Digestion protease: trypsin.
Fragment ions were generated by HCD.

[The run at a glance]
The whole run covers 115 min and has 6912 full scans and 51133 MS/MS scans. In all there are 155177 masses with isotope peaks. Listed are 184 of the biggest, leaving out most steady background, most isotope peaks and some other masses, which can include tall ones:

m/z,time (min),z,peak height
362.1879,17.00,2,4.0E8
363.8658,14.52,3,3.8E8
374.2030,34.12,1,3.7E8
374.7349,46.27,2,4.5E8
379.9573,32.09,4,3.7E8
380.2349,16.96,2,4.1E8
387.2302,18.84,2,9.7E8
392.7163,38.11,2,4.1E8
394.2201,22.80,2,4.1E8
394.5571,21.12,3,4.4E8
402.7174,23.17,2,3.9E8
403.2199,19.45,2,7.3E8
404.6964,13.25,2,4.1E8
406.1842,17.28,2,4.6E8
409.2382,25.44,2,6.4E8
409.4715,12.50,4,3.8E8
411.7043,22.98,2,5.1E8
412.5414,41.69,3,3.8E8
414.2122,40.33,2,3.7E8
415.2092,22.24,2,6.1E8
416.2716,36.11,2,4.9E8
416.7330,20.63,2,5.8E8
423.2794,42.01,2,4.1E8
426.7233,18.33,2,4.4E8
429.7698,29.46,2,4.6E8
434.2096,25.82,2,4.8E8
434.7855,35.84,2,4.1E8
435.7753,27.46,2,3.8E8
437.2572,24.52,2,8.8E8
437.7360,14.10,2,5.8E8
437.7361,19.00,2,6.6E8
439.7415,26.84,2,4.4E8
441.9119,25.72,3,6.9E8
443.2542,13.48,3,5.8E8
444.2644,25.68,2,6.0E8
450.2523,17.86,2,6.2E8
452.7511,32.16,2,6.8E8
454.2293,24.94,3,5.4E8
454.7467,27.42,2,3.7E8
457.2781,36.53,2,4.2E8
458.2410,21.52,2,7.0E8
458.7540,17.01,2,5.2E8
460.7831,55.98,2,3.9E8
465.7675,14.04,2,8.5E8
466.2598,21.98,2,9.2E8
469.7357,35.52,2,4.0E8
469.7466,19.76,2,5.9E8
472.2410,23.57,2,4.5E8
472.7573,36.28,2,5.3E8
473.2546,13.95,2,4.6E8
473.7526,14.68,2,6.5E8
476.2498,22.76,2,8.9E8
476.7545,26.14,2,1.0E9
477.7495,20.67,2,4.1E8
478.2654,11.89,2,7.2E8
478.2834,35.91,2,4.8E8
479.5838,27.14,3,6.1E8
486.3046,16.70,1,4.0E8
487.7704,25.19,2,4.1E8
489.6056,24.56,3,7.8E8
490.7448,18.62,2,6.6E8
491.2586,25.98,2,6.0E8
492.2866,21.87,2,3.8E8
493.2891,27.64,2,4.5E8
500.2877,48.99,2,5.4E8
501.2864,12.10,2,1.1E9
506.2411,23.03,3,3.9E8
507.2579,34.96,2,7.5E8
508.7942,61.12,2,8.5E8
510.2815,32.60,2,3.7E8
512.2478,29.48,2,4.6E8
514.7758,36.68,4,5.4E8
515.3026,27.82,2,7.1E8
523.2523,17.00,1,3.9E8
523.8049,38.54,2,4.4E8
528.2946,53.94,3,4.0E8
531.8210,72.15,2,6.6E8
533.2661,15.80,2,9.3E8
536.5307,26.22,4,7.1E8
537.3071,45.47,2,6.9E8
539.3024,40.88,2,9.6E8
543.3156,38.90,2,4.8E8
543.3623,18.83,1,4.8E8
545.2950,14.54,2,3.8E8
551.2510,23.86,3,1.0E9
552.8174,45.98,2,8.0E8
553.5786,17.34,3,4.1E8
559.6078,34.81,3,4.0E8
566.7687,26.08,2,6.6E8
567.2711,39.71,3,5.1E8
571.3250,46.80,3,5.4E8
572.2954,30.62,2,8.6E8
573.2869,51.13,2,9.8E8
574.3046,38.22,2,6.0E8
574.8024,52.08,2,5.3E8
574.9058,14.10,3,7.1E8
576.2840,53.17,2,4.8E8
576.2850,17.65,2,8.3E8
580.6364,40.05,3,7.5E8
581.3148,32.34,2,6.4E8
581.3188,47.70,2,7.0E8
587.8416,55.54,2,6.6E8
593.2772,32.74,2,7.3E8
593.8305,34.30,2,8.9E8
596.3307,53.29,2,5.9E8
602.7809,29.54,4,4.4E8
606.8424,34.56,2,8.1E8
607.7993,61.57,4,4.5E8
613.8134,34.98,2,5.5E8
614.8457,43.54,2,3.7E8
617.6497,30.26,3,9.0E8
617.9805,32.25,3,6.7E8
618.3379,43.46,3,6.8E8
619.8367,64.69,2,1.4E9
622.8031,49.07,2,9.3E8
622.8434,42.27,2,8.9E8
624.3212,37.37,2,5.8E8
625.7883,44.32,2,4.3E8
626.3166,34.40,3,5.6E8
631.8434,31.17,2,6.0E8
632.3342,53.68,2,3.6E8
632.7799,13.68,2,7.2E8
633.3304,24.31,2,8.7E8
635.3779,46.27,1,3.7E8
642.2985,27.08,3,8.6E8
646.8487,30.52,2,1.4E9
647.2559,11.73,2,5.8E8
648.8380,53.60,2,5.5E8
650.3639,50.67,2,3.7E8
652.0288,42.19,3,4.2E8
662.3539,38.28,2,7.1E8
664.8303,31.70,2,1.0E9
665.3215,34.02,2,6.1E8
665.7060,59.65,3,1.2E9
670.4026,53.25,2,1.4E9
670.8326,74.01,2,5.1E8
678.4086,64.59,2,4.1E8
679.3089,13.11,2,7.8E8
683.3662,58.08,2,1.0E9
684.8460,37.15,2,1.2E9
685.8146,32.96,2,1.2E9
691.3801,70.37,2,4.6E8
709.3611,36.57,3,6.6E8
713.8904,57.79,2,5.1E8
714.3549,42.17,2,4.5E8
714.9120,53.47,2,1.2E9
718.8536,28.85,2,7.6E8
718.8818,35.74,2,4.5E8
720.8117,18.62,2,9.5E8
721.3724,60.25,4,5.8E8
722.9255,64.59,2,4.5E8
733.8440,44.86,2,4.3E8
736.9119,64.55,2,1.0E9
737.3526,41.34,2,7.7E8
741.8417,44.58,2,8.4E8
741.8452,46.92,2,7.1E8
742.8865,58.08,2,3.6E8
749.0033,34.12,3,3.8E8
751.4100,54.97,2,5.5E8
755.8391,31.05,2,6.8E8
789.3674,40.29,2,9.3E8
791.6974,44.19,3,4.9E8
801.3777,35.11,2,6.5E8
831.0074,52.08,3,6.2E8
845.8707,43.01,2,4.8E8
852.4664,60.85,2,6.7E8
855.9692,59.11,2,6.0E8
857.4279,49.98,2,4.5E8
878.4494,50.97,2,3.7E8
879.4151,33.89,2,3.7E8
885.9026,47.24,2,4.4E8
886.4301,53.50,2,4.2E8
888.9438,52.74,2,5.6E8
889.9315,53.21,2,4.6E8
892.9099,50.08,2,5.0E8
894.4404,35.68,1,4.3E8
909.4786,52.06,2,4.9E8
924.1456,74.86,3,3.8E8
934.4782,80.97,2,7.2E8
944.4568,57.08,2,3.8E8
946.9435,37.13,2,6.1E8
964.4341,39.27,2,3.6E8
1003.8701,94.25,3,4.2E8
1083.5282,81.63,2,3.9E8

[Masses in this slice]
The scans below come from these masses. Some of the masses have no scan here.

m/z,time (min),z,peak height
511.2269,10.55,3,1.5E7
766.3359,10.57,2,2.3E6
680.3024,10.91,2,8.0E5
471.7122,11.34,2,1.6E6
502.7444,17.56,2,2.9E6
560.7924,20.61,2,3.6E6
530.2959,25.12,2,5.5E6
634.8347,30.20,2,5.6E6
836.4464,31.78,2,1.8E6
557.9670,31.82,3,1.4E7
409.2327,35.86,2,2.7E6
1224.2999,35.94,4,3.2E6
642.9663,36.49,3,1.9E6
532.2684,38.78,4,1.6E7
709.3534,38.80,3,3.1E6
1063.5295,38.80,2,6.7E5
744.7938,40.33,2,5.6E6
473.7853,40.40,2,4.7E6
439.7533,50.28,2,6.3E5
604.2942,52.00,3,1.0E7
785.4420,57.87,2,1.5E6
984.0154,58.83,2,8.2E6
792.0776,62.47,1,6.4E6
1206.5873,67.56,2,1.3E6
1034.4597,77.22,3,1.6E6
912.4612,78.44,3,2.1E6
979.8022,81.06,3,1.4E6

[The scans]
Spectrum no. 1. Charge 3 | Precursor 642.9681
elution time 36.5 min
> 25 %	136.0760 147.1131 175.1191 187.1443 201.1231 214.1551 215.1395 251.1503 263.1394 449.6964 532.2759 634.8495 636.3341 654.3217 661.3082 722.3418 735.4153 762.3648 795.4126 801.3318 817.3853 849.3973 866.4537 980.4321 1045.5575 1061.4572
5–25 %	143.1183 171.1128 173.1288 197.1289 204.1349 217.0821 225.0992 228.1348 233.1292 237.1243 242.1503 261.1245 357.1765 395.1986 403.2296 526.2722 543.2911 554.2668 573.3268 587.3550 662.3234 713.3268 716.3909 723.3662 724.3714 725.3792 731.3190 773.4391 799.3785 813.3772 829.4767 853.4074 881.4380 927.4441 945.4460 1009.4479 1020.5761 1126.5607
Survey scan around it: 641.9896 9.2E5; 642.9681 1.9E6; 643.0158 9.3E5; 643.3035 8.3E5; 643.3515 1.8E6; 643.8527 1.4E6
Plausible peptides: {"RPASNC(+57.02)DPYMVTSAMVK": "90%"}
Peak annotations:
136.0760: immonium Y
147.1131: y(1)
395.1986: b(4)-NH3
449.6964: b(8) 2+
526.2722: b(5)
636.3341: y(6)
731.3190: b(13)-H2O 2+
735.4153: y(7)
801.3318: b(7)
866.4537: y(8)
1061.4572: b(9)
1126.5607: y(10)
Likely co-fragmented peptide: QLSELEAQIQK [z=2] - b(2) 242.1503, y(5) 587.3550, y(6) 716.3909, y(7) 829.4767, y(9) 1045.5575

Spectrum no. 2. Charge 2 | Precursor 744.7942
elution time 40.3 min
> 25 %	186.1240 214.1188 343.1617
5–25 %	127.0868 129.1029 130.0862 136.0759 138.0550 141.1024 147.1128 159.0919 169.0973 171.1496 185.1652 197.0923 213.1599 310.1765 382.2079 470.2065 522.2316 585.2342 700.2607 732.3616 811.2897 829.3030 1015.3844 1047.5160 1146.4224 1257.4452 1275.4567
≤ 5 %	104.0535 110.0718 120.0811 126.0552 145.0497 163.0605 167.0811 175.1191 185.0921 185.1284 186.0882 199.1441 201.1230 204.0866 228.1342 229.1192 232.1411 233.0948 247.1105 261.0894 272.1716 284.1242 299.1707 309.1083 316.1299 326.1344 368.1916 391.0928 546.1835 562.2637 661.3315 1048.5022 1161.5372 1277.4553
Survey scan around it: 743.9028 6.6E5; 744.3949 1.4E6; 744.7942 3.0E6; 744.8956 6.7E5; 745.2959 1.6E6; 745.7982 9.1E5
Plausible peptides: {"NVEMWEDDC(+57.02)YK": "99%"}
Peak annotations:
104.0535: immonium M
129.1029: y(1)-H2O
130.0862: y(1)-NH3
136.0759: immonium Y
147.1128: y(1)
159.0919: immonium W
186.1240: a(2)
197.0923: b(2)-NH3
201.1230: internal-VE-CO
214.1188: b(2)
229.1192: internal-VE
233.0948: internal-EM-CO
261.0894: internal-EM
310.1765: y(2)
316.1299: internal-WE
326.1344: b(3)-NH3
343.1617: b(3)
391.0928: internal-DDC(+57.02)
470.2065: y(3)
546.1835: internal-WEDD
585.2342: y(4)
700.2607: y(5)
811.2897: y(6)-H2O
829.3030: y(6)
1015.3844: y(7)
1146.4224: y(8)
1257.4452: y(9)-H2O
1275.4567: y(9)

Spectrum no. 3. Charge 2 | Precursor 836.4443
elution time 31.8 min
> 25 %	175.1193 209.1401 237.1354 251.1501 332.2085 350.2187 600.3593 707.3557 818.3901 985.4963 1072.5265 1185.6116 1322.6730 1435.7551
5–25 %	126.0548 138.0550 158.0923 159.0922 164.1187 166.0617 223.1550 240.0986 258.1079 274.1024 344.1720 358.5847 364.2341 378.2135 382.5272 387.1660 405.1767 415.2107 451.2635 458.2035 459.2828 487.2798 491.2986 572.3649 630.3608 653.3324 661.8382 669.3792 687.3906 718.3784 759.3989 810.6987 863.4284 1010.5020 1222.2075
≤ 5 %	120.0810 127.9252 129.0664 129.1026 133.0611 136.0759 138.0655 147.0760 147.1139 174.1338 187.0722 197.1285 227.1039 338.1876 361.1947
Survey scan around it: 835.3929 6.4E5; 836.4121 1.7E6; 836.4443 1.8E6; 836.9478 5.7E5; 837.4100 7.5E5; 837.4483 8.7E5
Plausible peptides: {"HVIHLSPEEAAAIER": "99%"}
Peak annotations:
158.0923: y(1)-NH3
175.1193: y(1)
209.1401: a(2)
223.1550: internal-IH-CO
227.1039: internal-PE
237.1354: b(2)
251.1501: internal-IH
332.2085: b(3)-H2O
350.2187: b(3)
364.2341: internal-IHL
451.2635: internal-IHLS
459.2828: a(4)
487.2798: b(4)
572.3649: a(5)
600.3593: b(5)
630.3608: y(6)
653.3324: y(12)-NH3 2+
661.8382: y(12) 2+
669.3792: b(6)-H2O
687.3906: b(6)
718.3784: y(13) 2+
759.3989: y(7)
985.4963: y(9)
1072.5265: y(10)
1185.6116: y(11)
1322.6730: y(12)
1435.7551: y(13)

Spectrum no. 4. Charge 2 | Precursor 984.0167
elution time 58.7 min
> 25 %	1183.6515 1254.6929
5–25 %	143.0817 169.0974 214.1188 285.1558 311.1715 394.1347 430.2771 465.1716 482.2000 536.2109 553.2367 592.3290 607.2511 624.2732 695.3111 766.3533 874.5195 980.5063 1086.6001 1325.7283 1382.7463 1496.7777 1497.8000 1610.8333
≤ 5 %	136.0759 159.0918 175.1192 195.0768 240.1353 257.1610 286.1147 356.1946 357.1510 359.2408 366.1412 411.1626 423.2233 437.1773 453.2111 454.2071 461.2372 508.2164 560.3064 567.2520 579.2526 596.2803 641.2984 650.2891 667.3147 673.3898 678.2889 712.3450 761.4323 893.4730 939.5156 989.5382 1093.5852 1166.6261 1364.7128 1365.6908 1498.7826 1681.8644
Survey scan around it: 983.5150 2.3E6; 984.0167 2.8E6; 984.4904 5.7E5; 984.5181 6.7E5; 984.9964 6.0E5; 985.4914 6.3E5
Plausible peptides: no reliable match
Several fragments fit a peptide of similar m/z: AAAAANNGAAPPDLSLMALAR [z=2] - b(2) 143.0817, y(1) 175.1192, b(3) 214.1188, b(4) 285.1558, b(5) 356.1946, y(3) 359.2408, y(4) 430.2771, b(8) 641.2984, y(7) 761.4323, y(8) 874.5195, y(9) 989.5382, y(10) 1086.6001, y(11) 1183.6515, y(12) 1254.6929, y(13) 1325.7283, y(14) 1382.7463, y(16) 1610.8333, y(17) 1681.8644

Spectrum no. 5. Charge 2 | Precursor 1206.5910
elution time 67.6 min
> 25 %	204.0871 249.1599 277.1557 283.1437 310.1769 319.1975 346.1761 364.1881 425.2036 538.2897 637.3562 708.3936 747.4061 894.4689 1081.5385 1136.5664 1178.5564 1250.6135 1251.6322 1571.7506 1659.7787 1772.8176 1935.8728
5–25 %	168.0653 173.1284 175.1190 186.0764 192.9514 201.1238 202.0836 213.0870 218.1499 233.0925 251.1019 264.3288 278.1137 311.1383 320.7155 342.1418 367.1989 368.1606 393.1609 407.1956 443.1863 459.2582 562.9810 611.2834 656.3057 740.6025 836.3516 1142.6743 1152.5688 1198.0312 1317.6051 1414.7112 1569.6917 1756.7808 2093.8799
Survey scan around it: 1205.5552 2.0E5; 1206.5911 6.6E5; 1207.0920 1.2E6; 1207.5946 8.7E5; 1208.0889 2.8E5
Plausible peptides: {"LYSLYNSGTYNNQWAVLDYK": "90%"}
Peak annotations:
173.1284: internal-SL-CO
201.1238: internal-SL
202.0836: internal-NS
233.0925: internal-YS-H2O
249.1599: a(2)
251.1019: internal-YS
277.1557: b(2)
278.1137: internal-YN
310.1769: y(2)
346.1761: b(3)-H2O
364.1881: b(3)
407.1956: y(3)-H2O
425.2036: y(3)
459.2582: b(4)-H2O
538.2897: y(4)
637.3562: y(5)
708.3936: y(6)
894.4689: y(7)
1136.5664: y(9)
1250.6135: y(10)
1571.7506: y(13)
1772.8176: y(15)
1935.8728: y(16)

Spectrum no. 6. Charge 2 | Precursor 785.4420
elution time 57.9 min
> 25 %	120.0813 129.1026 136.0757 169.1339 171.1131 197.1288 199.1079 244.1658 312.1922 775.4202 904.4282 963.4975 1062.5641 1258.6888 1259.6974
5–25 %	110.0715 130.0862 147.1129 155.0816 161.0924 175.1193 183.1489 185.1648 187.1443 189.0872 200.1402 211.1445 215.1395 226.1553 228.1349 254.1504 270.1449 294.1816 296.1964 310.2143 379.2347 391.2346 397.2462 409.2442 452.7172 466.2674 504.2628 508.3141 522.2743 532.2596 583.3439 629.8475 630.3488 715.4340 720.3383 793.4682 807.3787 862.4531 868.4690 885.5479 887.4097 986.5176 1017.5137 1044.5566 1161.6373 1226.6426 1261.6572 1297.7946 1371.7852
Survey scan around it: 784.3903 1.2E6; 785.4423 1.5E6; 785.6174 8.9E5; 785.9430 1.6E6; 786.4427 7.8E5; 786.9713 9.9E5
Plausible peptides: {"TPLPVVTSPGVMFPK": "99%"}
Peak annotations:
120.0813: immonium F
129.1026: y(1)-H2O
130.0862: y(1)-NH3
147.1129: y(1)
155.0816: internal-PG
161.0924: internal-TS-CO
169.1339: internal-PV-CO
171.1131: a(2)
183.1489: internal-PL-CO
189.0872: internal-TS
197.1288: internal-PV
199.1079: b(2)
211.1445: internal-PL
226.1553: y(2)-H2O
244.1658: y(2)
254.1504: internal-PGV
294.1816: b(3)-H2O
296.1964: internal-PVV
310.2143: internal-LPV
312.1922: b(3)
391.2346: y(3)
397.2462: internal-PVVT
409.2442: b(4)
504.2628: y(4)-H2O
508.3141: b(5)
522.2743: y(4)
532.2596: internal-PGVMF
629.8475: y(12) 2+
630.3488: y(12) 2+ 13C
775.4202: y(7)
862.4531: y(8)
963.4975: y(9)
1044.5566: y(10)-H2O
1062.5641: y(10)
1161.6373: y(11)
1258.6888: y(12)
1259.6974: y(12) 13C

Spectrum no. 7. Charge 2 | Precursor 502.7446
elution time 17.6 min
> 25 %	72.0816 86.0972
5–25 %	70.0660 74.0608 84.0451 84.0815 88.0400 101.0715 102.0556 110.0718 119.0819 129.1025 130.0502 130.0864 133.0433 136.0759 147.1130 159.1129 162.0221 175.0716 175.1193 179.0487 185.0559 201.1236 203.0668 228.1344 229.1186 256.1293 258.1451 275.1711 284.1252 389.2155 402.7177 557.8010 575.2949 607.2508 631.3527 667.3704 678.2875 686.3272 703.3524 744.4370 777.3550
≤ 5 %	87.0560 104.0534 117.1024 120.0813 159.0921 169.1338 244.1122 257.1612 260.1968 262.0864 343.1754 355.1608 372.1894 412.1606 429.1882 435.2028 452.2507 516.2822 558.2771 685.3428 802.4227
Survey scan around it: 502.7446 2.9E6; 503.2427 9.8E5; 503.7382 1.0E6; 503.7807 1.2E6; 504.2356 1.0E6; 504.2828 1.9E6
Plausible peptides: {"DSVQWNQK": "99%"}
Peak annotations:
72.0816: immonium V
84.0451: immonium Q-NH3
84.0815: immonium K-NH3
87.0560: immonium N
88.0400: a(1)
101.0715: immonium Q
129.1025: y(1)-H2O
130.0864: y(1)-NH3
147.1130: y(1)
159.0921: immonium W
175.0716: a(2)
185.0559: b(2)-H2O
203.0668: b(2)
228.1344: internal-VQ
257.1612: y(2)-H2O
258.1451: y(2)-NH3
275.1711: y(2)
284.1252: b(3)-H2O
372.1894: y(3)-NH3
389.2155: y(3)
429.1882: internal-QWN
575.2949: y(4)
686.3272: y(5)-NH3
703.3524: y(5)
802.4227: y(6)

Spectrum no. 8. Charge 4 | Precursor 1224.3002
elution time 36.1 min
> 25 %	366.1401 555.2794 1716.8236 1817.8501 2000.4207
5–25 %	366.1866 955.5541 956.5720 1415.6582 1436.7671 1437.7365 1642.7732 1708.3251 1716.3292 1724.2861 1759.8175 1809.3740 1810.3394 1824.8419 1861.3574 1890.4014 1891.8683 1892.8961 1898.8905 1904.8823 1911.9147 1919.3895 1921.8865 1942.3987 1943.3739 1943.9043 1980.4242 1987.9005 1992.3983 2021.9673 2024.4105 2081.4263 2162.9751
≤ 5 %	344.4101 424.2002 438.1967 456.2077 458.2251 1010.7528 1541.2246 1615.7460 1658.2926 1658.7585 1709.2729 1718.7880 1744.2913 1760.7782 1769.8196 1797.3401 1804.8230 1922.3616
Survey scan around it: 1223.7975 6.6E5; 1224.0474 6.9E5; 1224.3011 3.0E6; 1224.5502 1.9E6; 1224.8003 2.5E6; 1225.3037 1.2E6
Plausible peptides: no peptide assigned

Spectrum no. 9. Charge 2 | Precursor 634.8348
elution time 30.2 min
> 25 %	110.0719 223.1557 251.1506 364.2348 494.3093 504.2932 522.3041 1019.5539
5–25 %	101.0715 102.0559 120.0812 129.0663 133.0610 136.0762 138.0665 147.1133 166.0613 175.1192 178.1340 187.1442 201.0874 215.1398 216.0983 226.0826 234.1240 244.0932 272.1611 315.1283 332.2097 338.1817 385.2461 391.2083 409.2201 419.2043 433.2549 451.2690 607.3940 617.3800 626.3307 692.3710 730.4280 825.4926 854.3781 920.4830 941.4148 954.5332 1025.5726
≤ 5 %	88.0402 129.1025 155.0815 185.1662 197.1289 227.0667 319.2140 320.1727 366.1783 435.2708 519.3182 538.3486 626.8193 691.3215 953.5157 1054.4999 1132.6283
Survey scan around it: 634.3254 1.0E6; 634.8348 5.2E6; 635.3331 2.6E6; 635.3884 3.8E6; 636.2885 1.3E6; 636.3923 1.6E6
Plausible peptides: {"DQAESSLHLIR": "99%"}
Peak annotations:
88.0402: a(1)
101.0715: immonium Q
102.0559: immonium E
110.0719: immonium H
175.1192: y(1)
216.0983: a(2)
226.0826: b(2)-H2O
227.0667: b(2)-NH3
244.0932: b(2)
315.1283: b(3)
320.1727: internal-SLH-H2O
338.1817: internal-SLH
364.2348: internal-LHL
451.2690: internal-SLHL
504.2932: y(9)-H2O 2+
538.3486: y(4)
626.3307: precursor-NH3 2+
825.4926: y(7)
954.5332: y(8)
1025.5726: y(9)

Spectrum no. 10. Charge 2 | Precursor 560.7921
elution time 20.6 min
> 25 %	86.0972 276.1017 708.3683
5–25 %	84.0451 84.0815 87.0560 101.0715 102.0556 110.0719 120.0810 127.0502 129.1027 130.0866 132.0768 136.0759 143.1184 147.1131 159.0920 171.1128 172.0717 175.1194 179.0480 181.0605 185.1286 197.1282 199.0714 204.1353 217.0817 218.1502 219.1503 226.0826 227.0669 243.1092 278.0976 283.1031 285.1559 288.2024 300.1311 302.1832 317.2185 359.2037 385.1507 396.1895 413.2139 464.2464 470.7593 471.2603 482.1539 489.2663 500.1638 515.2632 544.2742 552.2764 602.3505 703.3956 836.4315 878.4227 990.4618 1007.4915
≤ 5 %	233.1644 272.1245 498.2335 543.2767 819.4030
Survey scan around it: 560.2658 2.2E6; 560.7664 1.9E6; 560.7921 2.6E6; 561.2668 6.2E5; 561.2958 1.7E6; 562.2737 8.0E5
Plausible peptides: {"IGNQFPSTTR": "99%"}
Peak annotations:
84.0451: immonium Q-NH3
86.0972: immonium L/I
87.0560: immonium N
101.0715: immonium Q
120.0810: immonium F
143.1184: a(2)
171.1128: b(2)
175.1194: y(1)
285.1559: b(3)
300.1311: internal-GNQ
359.2037: y(3)-H2O
396.1895: b(4)-NH3
413.2139: b(4)
464.2464: y(4)
544.2742: y(5)-NH3
552.2764: precursor-NH3 2+
708.3683: y(6)
819.4030: y(7)-NH3
836.4315: y(7)
990.4618: y(9)-NH3
1007.4915: y(9)

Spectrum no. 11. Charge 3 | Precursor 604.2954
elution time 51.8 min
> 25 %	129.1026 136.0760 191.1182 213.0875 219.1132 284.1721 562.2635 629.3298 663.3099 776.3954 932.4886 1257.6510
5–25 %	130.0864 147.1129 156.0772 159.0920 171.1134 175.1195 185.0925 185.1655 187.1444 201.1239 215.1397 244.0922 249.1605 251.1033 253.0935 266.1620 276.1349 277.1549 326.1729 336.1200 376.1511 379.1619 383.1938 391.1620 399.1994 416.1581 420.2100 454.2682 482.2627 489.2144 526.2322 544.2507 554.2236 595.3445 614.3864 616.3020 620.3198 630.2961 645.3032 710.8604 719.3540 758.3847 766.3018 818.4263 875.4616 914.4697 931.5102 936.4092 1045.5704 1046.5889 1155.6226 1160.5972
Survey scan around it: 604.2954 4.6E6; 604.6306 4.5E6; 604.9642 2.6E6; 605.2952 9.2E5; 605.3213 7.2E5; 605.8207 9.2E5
Plausible peptides: {"FAGDYPDLGVITYDHK": "99%"}
Peak annotations:
129.1026: y(1)-H2O
130.0864: y(1)-NH3
136.0760: immonium Y
147.1129: y(1)
171.1134: internal-LG
185.0925: internal-PD-CO
187.1444: internal-IT-CO
191.1182: a(2)
213.0875: internal-PD
215.1397: internal-IT
219.1132: b(2)
244.0922: internal-AGD
253.0935: internal-DH
266.1620: y(2)-H2O
276.1349: b(3)
284.1721: y(2)
326.1729: internal-PDL
336.1200: internal-GDY
376.1511: internal-DYP
383.1938: internal-PDLG
391.1620: b(4)
399.1994: y(3)
416.1581: internal-YDH
482.2627: internal-PDLGV
526.2322: a(5)
544.2507: y(4)-H2O
554.2236: b(5)
562.2635: y(4)
595.3445: internal-PDLGVI
620.3198: y(11)-H2O 2+
629.3298: y(11) 2+
645.3032: y(5)-H2O
663.3099: y(5)
710.8604: y(12) 2+
758.3847: y(6)-H2O
766.3018: b(7)
776.3954: y(6)
875.4616: y(7)
914.4697: y(8)-H2O
932.4886: y(8)
936.4092: b(9)
1045.5704: y(9)
1160.5972: y(10)
1257.6510: y(11)

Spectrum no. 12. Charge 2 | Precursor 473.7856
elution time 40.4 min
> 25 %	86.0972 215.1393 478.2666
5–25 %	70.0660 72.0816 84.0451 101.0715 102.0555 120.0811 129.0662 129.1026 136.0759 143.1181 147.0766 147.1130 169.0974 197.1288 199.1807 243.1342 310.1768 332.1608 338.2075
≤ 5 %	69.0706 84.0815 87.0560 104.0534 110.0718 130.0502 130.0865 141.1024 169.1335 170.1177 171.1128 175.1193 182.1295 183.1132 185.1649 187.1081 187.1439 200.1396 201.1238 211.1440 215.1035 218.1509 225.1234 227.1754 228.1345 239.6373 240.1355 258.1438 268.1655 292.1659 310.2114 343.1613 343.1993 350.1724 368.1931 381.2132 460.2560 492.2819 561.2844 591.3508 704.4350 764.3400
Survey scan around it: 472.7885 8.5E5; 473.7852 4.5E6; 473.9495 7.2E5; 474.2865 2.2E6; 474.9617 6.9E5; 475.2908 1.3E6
Plausible peptides: {"EILIPAYK": "99%"}
Peak annotations:
70.0660: immonium P
84.0451: immonium E-H2O
84.0815: immonium K-NH3
86.0972: immonium L/I
102.0555: a(1)
129.1026: y(1)-H2O
130.0865: y(1)-NH3
136.0759: immonium Y
141.1024: internal-PA-CO
147.1130: y(1)
169.0974: internal-PA
199.1807: internal-IL-CO
211.1440: internal-IP
215.1393: a(2)
225.1234: b(2)-H2O
227.1754: internal-IL
239.6373: y(4) 2+
243.1342: b(2)
292.1659: y(2)-H2O
310.1768: y(2)
332.1608: internal-PAY
338.2075: b(3)-H2O
381.2132: y(3)
460.2560: y(4)-H2O
478.2666: y(4)
591.3508: y(5)
704.4350: y(6)

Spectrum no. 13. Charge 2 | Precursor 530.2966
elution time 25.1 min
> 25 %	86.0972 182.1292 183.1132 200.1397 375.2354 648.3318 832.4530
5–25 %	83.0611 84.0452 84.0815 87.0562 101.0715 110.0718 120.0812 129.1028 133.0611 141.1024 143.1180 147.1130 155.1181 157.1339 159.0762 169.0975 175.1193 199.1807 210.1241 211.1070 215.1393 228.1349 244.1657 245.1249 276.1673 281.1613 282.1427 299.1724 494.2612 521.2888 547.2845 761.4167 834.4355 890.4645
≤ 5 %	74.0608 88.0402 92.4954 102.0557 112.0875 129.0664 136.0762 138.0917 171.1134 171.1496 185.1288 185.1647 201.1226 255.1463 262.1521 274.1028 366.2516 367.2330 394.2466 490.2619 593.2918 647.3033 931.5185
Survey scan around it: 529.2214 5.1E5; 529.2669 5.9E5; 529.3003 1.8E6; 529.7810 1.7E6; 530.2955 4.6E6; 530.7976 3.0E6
Plausible peptides: {"QVAITGDISR": "99%"}
Peak annotations:
74.0608: immonium T
84.0452: immonium Q-NH3
86.0972: immonium L/I
88.0402: immonium D
101.0715: a(1)
112.0875: immonium R-NH3
143.1180: internal-VA-CO
157.1339: internal-AI-CO
159.0762: internal-TG
171.1134: internal-VA
175.1193: y(1)
183.1132: internal-IS-H2O
185.1288: internal-AI
200.1397: a(2)
201.1226: internal-IS
210.1241: b(2)-H2O
211.1070: b(2)-NH3
215.1393: internal-IT
228.1349: b(2)
245.1249: y(2)-NH3
262.1521: y(2)
274.1028: internal-TGD
281.1613: b(3)-H2O
282.1427: b(3)-NH3
299.1724: b(3)
375.2354: y(3)
394.2466: b(4)-H2O
490.2619: y(4)
521.2888: precursor-H2O 2+
547.2845: y(5)
648.3318: y(6)
761.4167: y(7)
832.4530: y(8)
931.5185: y(9)

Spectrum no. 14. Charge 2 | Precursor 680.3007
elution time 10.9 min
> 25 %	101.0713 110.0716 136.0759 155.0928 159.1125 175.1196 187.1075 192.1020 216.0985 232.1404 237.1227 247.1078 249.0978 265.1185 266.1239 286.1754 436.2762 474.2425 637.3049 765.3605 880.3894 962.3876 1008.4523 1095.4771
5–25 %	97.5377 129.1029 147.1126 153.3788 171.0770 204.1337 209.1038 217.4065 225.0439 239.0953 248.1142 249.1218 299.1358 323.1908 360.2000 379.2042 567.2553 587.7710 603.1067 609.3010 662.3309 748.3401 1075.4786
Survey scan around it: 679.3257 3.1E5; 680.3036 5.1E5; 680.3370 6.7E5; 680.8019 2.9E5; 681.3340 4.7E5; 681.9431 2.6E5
Plausible peptides: {"YTSQDQYNQGR": "99%"}
Peak annotations:
101.0713: immonium Q
136.0759: immonium Y
175.1196: y(1)
216.0985: internal-SQ
232.1404: y(2)
237.1227: a(2)
247.1078: b(2)-H2O
265.1185: b(2)
360.2000: y(3)
474.2425: y(4)
637.3049: y(5)
748.3401: y(6)-NH3
765.3605: y(6)
880.3894: y(7)
1008.4523: y(8)
1095.4771: y(9)

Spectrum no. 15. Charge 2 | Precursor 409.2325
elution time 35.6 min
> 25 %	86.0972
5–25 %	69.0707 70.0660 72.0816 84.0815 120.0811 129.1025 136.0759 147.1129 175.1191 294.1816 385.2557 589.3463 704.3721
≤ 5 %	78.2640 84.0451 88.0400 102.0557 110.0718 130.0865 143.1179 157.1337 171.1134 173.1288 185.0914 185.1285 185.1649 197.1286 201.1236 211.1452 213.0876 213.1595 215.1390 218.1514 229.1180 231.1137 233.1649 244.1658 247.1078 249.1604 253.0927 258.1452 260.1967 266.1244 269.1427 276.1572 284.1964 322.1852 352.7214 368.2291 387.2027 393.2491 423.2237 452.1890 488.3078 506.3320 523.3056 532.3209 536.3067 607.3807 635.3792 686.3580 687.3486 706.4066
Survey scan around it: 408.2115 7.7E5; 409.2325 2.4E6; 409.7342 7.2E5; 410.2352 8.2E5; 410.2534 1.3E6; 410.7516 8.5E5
Plausible peptides: {"LDGFPLR": "98%"}
Peak annotations:
70.0660: immonium P
86.0972: immonium L/I
88.0400: immonium D
120.0811: immonium F
175.1191: y(1)
201.1236: a(2)
211.1452: internal-PL
229.1180: b(2)
258.1452: a(3)
368.2291: y(3)-NH3
385.2557: y(3)
532.3209: y(4)
589.3463: y(5)
686.3580: y(6)-H2O
687.3486: y(6)-NH3
704.3721: y(6)

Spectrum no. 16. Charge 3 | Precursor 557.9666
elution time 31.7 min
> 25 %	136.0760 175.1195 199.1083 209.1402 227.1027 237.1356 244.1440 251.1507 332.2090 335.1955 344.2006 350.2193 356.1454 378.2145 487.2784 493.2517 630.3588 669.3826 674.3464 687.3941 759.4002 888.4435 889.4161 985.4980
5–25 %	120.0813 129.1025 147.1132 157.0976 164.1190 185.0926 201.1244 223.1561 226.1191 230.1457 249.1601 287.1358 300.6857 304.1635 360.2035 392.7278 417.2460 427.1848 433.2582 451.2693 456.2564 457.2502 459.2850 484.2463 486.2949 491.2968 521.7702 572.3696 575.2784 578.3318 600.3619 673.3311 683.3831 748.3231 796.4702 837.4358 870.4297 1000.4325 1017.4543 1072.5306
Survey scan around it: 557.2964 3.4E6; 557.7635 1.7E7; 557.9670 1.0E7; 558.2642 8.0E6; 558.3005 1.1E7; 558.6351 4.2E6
Same neutral mass as scan 3, at another charge and at about the same time. The peaks in common include scan 3's b(4), b(5), b(6), y(1), y(6), y(7), y(9) and y(10).
Plausible peptides: {"HVIHLSPEEAAAIER": "99%"}
Peak annotations:
157.0976: internal-SP-CO
175.1195: y(1)
185.0926: internal-SP
199.1083: internal-PE-CO
201.1244: internal-LS
209.1402: a(2)
223.1561: internal-IH-CO
227.1027: internal-PE
237.1356: b(2)
244.1440: b(4) 2+
251.1507: internal-IH
287.1358: y(2)-NH3
300.6857: b(5) 2+
304.1635: y(2)
332.2090: b(3)-H2O
335.1955: b(6)-H2O 2+
344.2006: b(6) 2+
350.2193: b(3)
356.1454: internal-PEE
392.7278: b(7) 2+
417.2460: y(3)
427.1848: internal-PEEA
451.2693: internal-IHLS
457.2502: b(8) 2+
459.2850: a(4)
484.2463: y(9)-H2O 2+
487.2784: b(4)
493.2517: y(9) 2+
521.7702: b(9) 2+
572.3696: a(5)
600.3619: b(5)
630.3588: y(6)
669.3826: b(6)-H2O
687.3941: b(6)
759.4002: y(7)
870.4297: y(8)-H2O
888.4435: y(8)
985.4980: y(9)
1072.5306: y(10)

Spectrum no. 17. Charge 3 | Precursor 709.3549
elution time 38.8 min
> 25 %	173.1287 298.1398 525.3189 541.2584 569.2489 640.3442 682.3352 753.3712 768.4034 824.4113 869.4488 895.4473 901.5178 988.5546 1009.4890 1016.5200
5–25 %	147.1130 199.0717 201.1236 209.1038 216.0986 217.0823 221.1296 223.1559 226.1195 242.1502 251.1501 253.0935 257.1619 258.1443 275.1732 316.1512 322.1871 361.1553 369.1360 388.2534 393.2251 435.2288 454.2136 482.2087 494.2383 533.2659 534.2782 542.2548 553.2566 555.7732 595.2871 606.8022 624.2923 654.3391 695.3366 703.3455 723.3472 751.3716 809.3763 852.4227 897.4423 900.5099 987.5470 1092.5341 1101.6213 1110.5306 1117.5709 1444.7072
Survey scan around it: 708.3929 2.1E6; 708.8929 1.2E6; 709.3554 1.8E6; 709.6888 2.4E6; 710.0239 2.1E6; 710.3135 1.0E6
Plausible peptides: {"SLC(+57.02)AHLAAANTFTQDHLQK": "99%"}
Peak annotations:
147.1130: y(1)
173.1287: a(2)
201.1236: b(2)
209.1038: internal-AH
216.0986: internal-NT
223.1559: internal-HL-CO
242.1502: internal-LQ
251.1501: internal-HL
253.0935: internal-DH
257.1619: y(2)-H2O
258.1443: y(2)-NH3
275.1732: y(2)
322.1871: internal-AHL
361.1553: b(3)
369.1360: internal-C(+57.02)AH
388.2534: y(3)
393.2251: internal-AHLA
435.2288: y(7) 2+
494.2383: internal-QDHL
525.3189: y(4)
541.2584: a(5)
555.7732: b(11) 2+
569.2489: b(5)
640.3442: y(5)
654.3391: a(6)
682.3352: b(6)
703.3455: precursor-H2O 3+
751.3716: y(6)-NH3
753.3712: b(7)
768.4034: y(6)
824.4113: b(8)
852.4227: y(7)-NH3
869.4488: y(7)
895.4473: b(9)
1009.4890: b(10)
1016.5200: y(8)
1092.5341: b(11)-H2O
1110.5306: b(11)
1117.5709: y(9)
1444.7072: y(13)

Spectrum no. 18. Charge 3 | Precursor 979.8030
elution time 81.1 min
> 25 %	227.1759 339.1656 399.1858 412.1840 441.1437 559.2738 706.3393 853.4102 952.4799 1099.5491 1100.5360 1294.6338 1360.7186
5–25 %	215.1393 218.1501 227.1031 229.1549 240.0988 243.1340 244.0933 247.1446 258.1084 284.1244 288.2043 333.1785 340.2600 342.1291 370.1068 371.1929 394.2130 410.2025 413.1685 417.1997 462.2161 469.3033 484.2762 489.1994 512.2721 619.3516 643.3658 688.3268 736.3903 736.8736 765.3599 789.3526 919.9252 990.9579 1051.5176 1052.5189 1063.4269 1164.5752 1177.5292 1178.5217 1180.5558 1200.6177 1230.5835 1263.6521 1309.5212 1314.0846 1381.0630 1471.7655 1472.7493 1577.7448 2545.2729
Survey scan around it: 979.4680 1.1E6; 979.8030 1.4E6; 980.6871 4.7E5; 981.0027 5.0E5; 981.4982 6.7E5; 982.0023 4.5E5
Plausible peptides: {"SDLTILVAHNDDPADQMFVFFPEDAK selected as M+2": "98%"}
Peak annotations:
218.1501: y(2)
284.1244: internal-DPA
333.1785: y(3)
342.1291: internal-PED
394.2130: internal-FVF
399.1858: b(4)-H2O
412.1840: internal-PADQ
413.1685: internal-PEDA
417.1997: b(4)
462.2161: y(4)
489.1994: internal-FPED
512.2721: b(5)-H2O
559.2738: y(5)
643.3658: b(6)
688.3268: y(6)-H2O
706.3393: y(6)
853.4102: y(7)
952.4799: y(8)
1099.5491: y(9)
1180.5558: b(21)-NH3 2+
1230.5835: y(10)
1294.6338: b(12)
1577.7448: b(15)

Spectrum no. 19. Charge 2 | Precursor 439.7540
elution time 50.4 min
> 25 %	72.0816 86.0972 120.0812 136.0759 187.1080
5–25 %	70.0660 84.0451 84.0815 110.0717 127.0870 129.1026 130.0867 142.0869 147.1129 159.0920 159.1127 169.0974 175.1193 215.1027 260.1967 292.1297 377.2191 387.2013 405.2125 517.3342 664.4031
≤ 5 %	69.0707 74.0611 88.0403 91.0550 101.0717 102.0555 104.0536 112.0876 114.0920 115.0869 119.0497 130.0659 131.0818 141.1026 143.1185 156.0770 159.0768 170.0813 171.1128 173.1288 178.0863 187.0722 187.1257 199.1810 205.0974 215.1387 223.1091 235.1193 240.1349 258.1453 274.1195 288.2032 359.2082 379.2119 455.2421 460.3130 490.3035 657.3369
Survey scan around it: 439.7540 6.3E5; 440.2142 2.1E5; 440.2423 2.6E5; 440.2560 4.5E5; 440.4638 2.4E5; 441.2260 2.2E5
Plausible peptides: {"DVFGSIIK": "95%"}
Peak annotations:
72.0816: immonium V
84.0815: immonium K-NH3
86.0972: immonium L/I
88.0403: a(1)
120.0812: immonium F
129.1026: y(1)-H2O
130.0867: y(1)-NH3
147.1129: y(1)
187.1080: a(2)
205.0974: internal-FG
215.1027: b(2)
240.1349: internal-GSI-H2O
258.1453: internal-GSI
260.1967: y(2)
274.1195: internal-FGS-H2O
292.1297: internal-FGS
405.2125: internal-FGSI
460.3130: y(4)
517.3342: y(5)
664.4031: y(6)

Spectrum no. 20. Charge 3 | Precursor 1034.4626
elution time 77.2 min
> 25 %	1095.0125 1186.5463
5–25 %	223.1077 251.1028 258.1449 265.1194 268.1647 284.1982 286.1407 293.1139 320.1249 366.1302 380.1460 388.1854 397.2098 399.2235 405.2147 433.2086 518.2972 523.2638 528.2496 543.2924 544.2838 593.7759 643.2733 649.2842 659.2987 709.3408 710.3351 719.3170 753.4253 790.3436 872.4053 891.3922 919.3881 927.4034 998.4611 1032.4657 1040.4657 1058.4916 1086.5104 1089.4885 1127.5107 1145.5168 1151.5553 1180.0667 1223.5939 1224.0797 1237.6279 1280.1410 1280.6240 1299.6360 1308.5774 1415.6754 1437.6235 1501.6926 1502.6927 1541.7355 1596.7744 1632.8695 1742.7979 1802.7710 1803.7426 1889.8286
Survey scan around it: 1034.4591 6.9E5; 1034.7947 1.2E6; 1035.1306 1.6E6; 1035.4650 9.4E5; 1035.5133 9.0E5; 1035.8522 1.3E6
Plausible peptides: {"VTGHQWYWSYEYSDIPGLEFDSYMK": "99%"}
Peak annotations:
223.1077: internal-SY-CO
251.1028: internal-SY
258.1449: b(3)
265.1194: internal-YE-CO
268.1647: internal-IPG
293.1139: internal-YE
366.1302: internal-YSD
380.1460: internal-SYE
397.2098: internal-PGLE
523.2638: b(5)
528.2496: y(4)
593.7759: y(10) 2+
643.2733: y(5)
709.3408: b(6)
719.3170: b(11) 2+
790.3436: y(6)
872.4053: b(7)
919.3881: y(7)
1032.4657: y(8)
1040.4657: b(8)-H2O
1058.4916: b(8)
1089.4885: y(9)
1127.5107: b(9)-H2O
1145.5168: b(9)
1186.5463: y(10)
1299.6360: y(11)
1308.5774: b(10)
1437.6235: b(11)
1501.6926: y(13)
1502.6927: y(13) 13C

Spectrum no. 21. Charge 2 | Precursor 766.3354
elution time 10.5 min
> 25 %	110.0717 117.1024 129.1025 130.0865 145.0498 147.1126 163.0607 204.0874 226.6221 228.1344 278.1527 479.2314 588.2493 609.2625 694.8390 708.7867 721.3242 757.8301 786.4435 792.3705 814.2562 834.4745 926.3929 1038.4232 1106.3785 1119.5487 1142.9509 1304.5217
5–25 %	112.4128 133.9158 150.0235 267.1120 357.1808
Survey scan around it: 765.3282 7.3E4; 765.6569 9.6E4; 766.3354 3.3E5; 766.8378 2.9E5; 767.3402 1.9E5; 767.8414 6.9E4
Plausible peptides: {"VQEHDMANQSNMK": "99%"}
Peak annotations:
110.0717: immonium H
129.1025: y(1)-H2O
130.0865: y(1)-NH3
147.1126: y(1)
228.1344: b(2)
278.1527: y(2)
357.1808: b(3)
479.2314: y(4)
588.2493: y(10) 2+
609.2625: b(5)
721.3242: y(6)
757.8301: precursor-NH3 2+
792.3705: y(7)
1038.4232: y(9)
1304.5217: y(11)

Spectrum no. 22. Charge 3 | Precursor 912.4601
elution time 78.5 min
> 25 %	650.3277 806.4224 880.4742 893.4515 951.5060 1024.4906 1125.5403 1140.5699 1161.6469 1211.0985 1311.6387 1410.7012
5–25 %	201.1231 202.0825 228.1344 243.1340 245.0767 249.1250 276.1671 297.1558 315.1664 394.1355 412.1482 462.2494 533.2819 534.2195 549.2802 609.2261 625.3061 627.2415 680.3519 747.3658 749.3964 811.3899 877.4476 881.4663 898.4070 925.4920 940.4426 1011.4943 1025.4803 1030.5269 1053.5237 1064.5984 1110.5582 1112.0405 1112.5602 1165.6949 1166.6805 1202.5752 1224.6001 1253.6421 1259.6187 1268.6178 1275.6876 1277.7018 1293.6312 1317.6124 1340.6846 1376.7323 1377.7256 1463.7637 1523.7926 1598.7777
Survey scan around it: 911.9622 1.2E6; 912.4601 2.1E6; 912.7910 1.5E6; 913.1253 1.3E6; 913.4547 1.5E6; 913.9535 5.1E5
Plausible peptides: {"LSNPTYGDLNHLVSVTMSGVTTC(+57.02)LR": "99%"}
Peak annotations:
201.1231: b(2)
202.0825: internal-SN
228.1344: internal-LN
297.1558: b(3)-H2O
315.1664: b(3)
534.2195: internal-PTYGD
549.2802: y(4)
650.3277: y(5)
747.3658: b(14)-H2O 2+
749.3964: y(6)
806.4224: y(7)
893.4515: y(8)
1024.4906: y(9)
1112.0405: y(20) 2+
1125.5403: y(10)
1202.5752: y(22)-NH3 2+
1211.0985: y(22) 2+
1224.6001: y(11)
1293.6312: y(12)-H2O
1311.6387: y(12)
1410.7012: y(13)
1523.7926: y(14)
Likely co-fragmented peptide: GNSTSTNPIASIFAWTR [z=2] - y(2) 276.1671, y(4) 533.2819, y(5) 680.3519, y(8) 951.5060, y(10) 1161.6469, y(11) 1275.6876, y(12) 1376.7323, y(13) 1463.7637

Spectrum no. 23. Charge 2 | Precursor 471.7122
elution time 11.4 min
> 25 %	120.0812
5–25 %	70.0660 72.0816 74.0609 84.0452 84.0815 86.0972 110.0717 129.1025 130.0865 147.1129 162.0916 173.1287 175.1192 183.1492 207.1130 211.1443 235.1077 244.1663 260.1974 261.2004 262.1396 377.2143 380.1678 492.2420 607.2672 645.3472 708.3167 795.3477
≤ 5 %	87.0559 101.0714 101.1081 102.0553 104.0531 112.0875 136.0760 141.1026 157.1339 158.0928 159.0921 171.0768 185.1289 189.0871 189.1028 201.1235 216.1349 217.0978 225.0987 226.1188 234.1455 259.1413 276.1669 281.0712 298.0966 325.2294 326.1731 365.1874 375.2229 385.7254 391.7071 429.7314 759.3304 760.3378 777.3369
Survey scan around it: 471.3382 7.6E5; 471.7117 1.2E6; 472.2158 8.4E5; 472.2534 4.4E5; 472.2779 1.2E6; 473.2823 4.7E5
Plausible peptides: {"FSTDDTTR": "99%"}
Peak annotations:
74.0609: immonium T
112.0875: immonium R-NH3
120.0812: immonium F
158.0928: y(1)-NH3
171.0768: internal-ST-H2O
175.1192: y(1)
189.0871: internal-ST
207.1130: a(2)
217.0978: b(2)-H2O
235.1077: b(2)
259.1413: y(2)-NH3
276.1669: y(2)
377.2143: y(3)
492.2420: y(4)
607.2672: y(5)
708.3167: y(6)
777.3369: y(7)-H2O
795.3477: y(7)

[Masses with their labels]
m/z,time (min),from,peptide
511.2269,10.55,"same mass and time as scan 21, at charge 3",VQEHDMANQSNMK
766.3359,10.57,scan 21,VQEHDMANQSNMK
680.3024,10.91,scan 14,YTSQDQYNQGR
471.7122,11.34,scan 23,FSTDDTTR
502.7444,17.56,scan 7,DSVQWNQK
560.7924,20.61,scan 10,IGNQFPSTTR
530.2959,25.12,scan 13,QVAITGDISR
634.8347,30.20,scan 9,DQAESSLHLIR
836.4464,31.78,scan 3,HVIHLSPEEAAAIER
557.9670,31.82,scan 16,HVIHLSPEEAAAIER
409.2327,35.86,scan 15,LDGFPLR
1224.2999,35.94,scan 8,not assigned
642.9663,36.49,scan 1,RPASNC(+57.02)DPYMVTSAMVK
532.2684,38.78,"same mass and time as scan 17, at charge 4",SLC(+57.02)AHLAAANTFTQDHLQK
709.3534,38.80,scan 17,SLC(+57.02)AHLAAANTFTQDHLQK
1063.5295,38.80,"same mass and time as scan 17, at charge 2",SLC(+57.02)AHLAAANTFTQDHLQK
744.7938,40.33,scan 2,NVEMWEDDC(+57.02)YK
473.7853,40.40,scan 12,EILIPAYK
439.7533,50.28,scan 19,DVFGSIIK
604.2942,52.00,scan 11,FAGDYPDLGVITYDHK
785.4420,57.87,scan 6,TPLPVVTSPGVMFPK
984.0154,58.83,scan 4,not assigned
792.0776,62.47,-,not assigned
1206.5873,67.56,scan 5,LYSLYNSGTYNNQWAVLDYK
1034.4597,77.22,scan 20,VTGHQWYWSYEYSDIPGLEFDSYMK
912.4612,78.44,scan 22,LSNPTYGDLNHLVSVTMSGVTTC(+57.02)LR
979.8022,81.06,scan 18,SDLTILVAHNDDPADQMFVFFPEDAK selected as M+2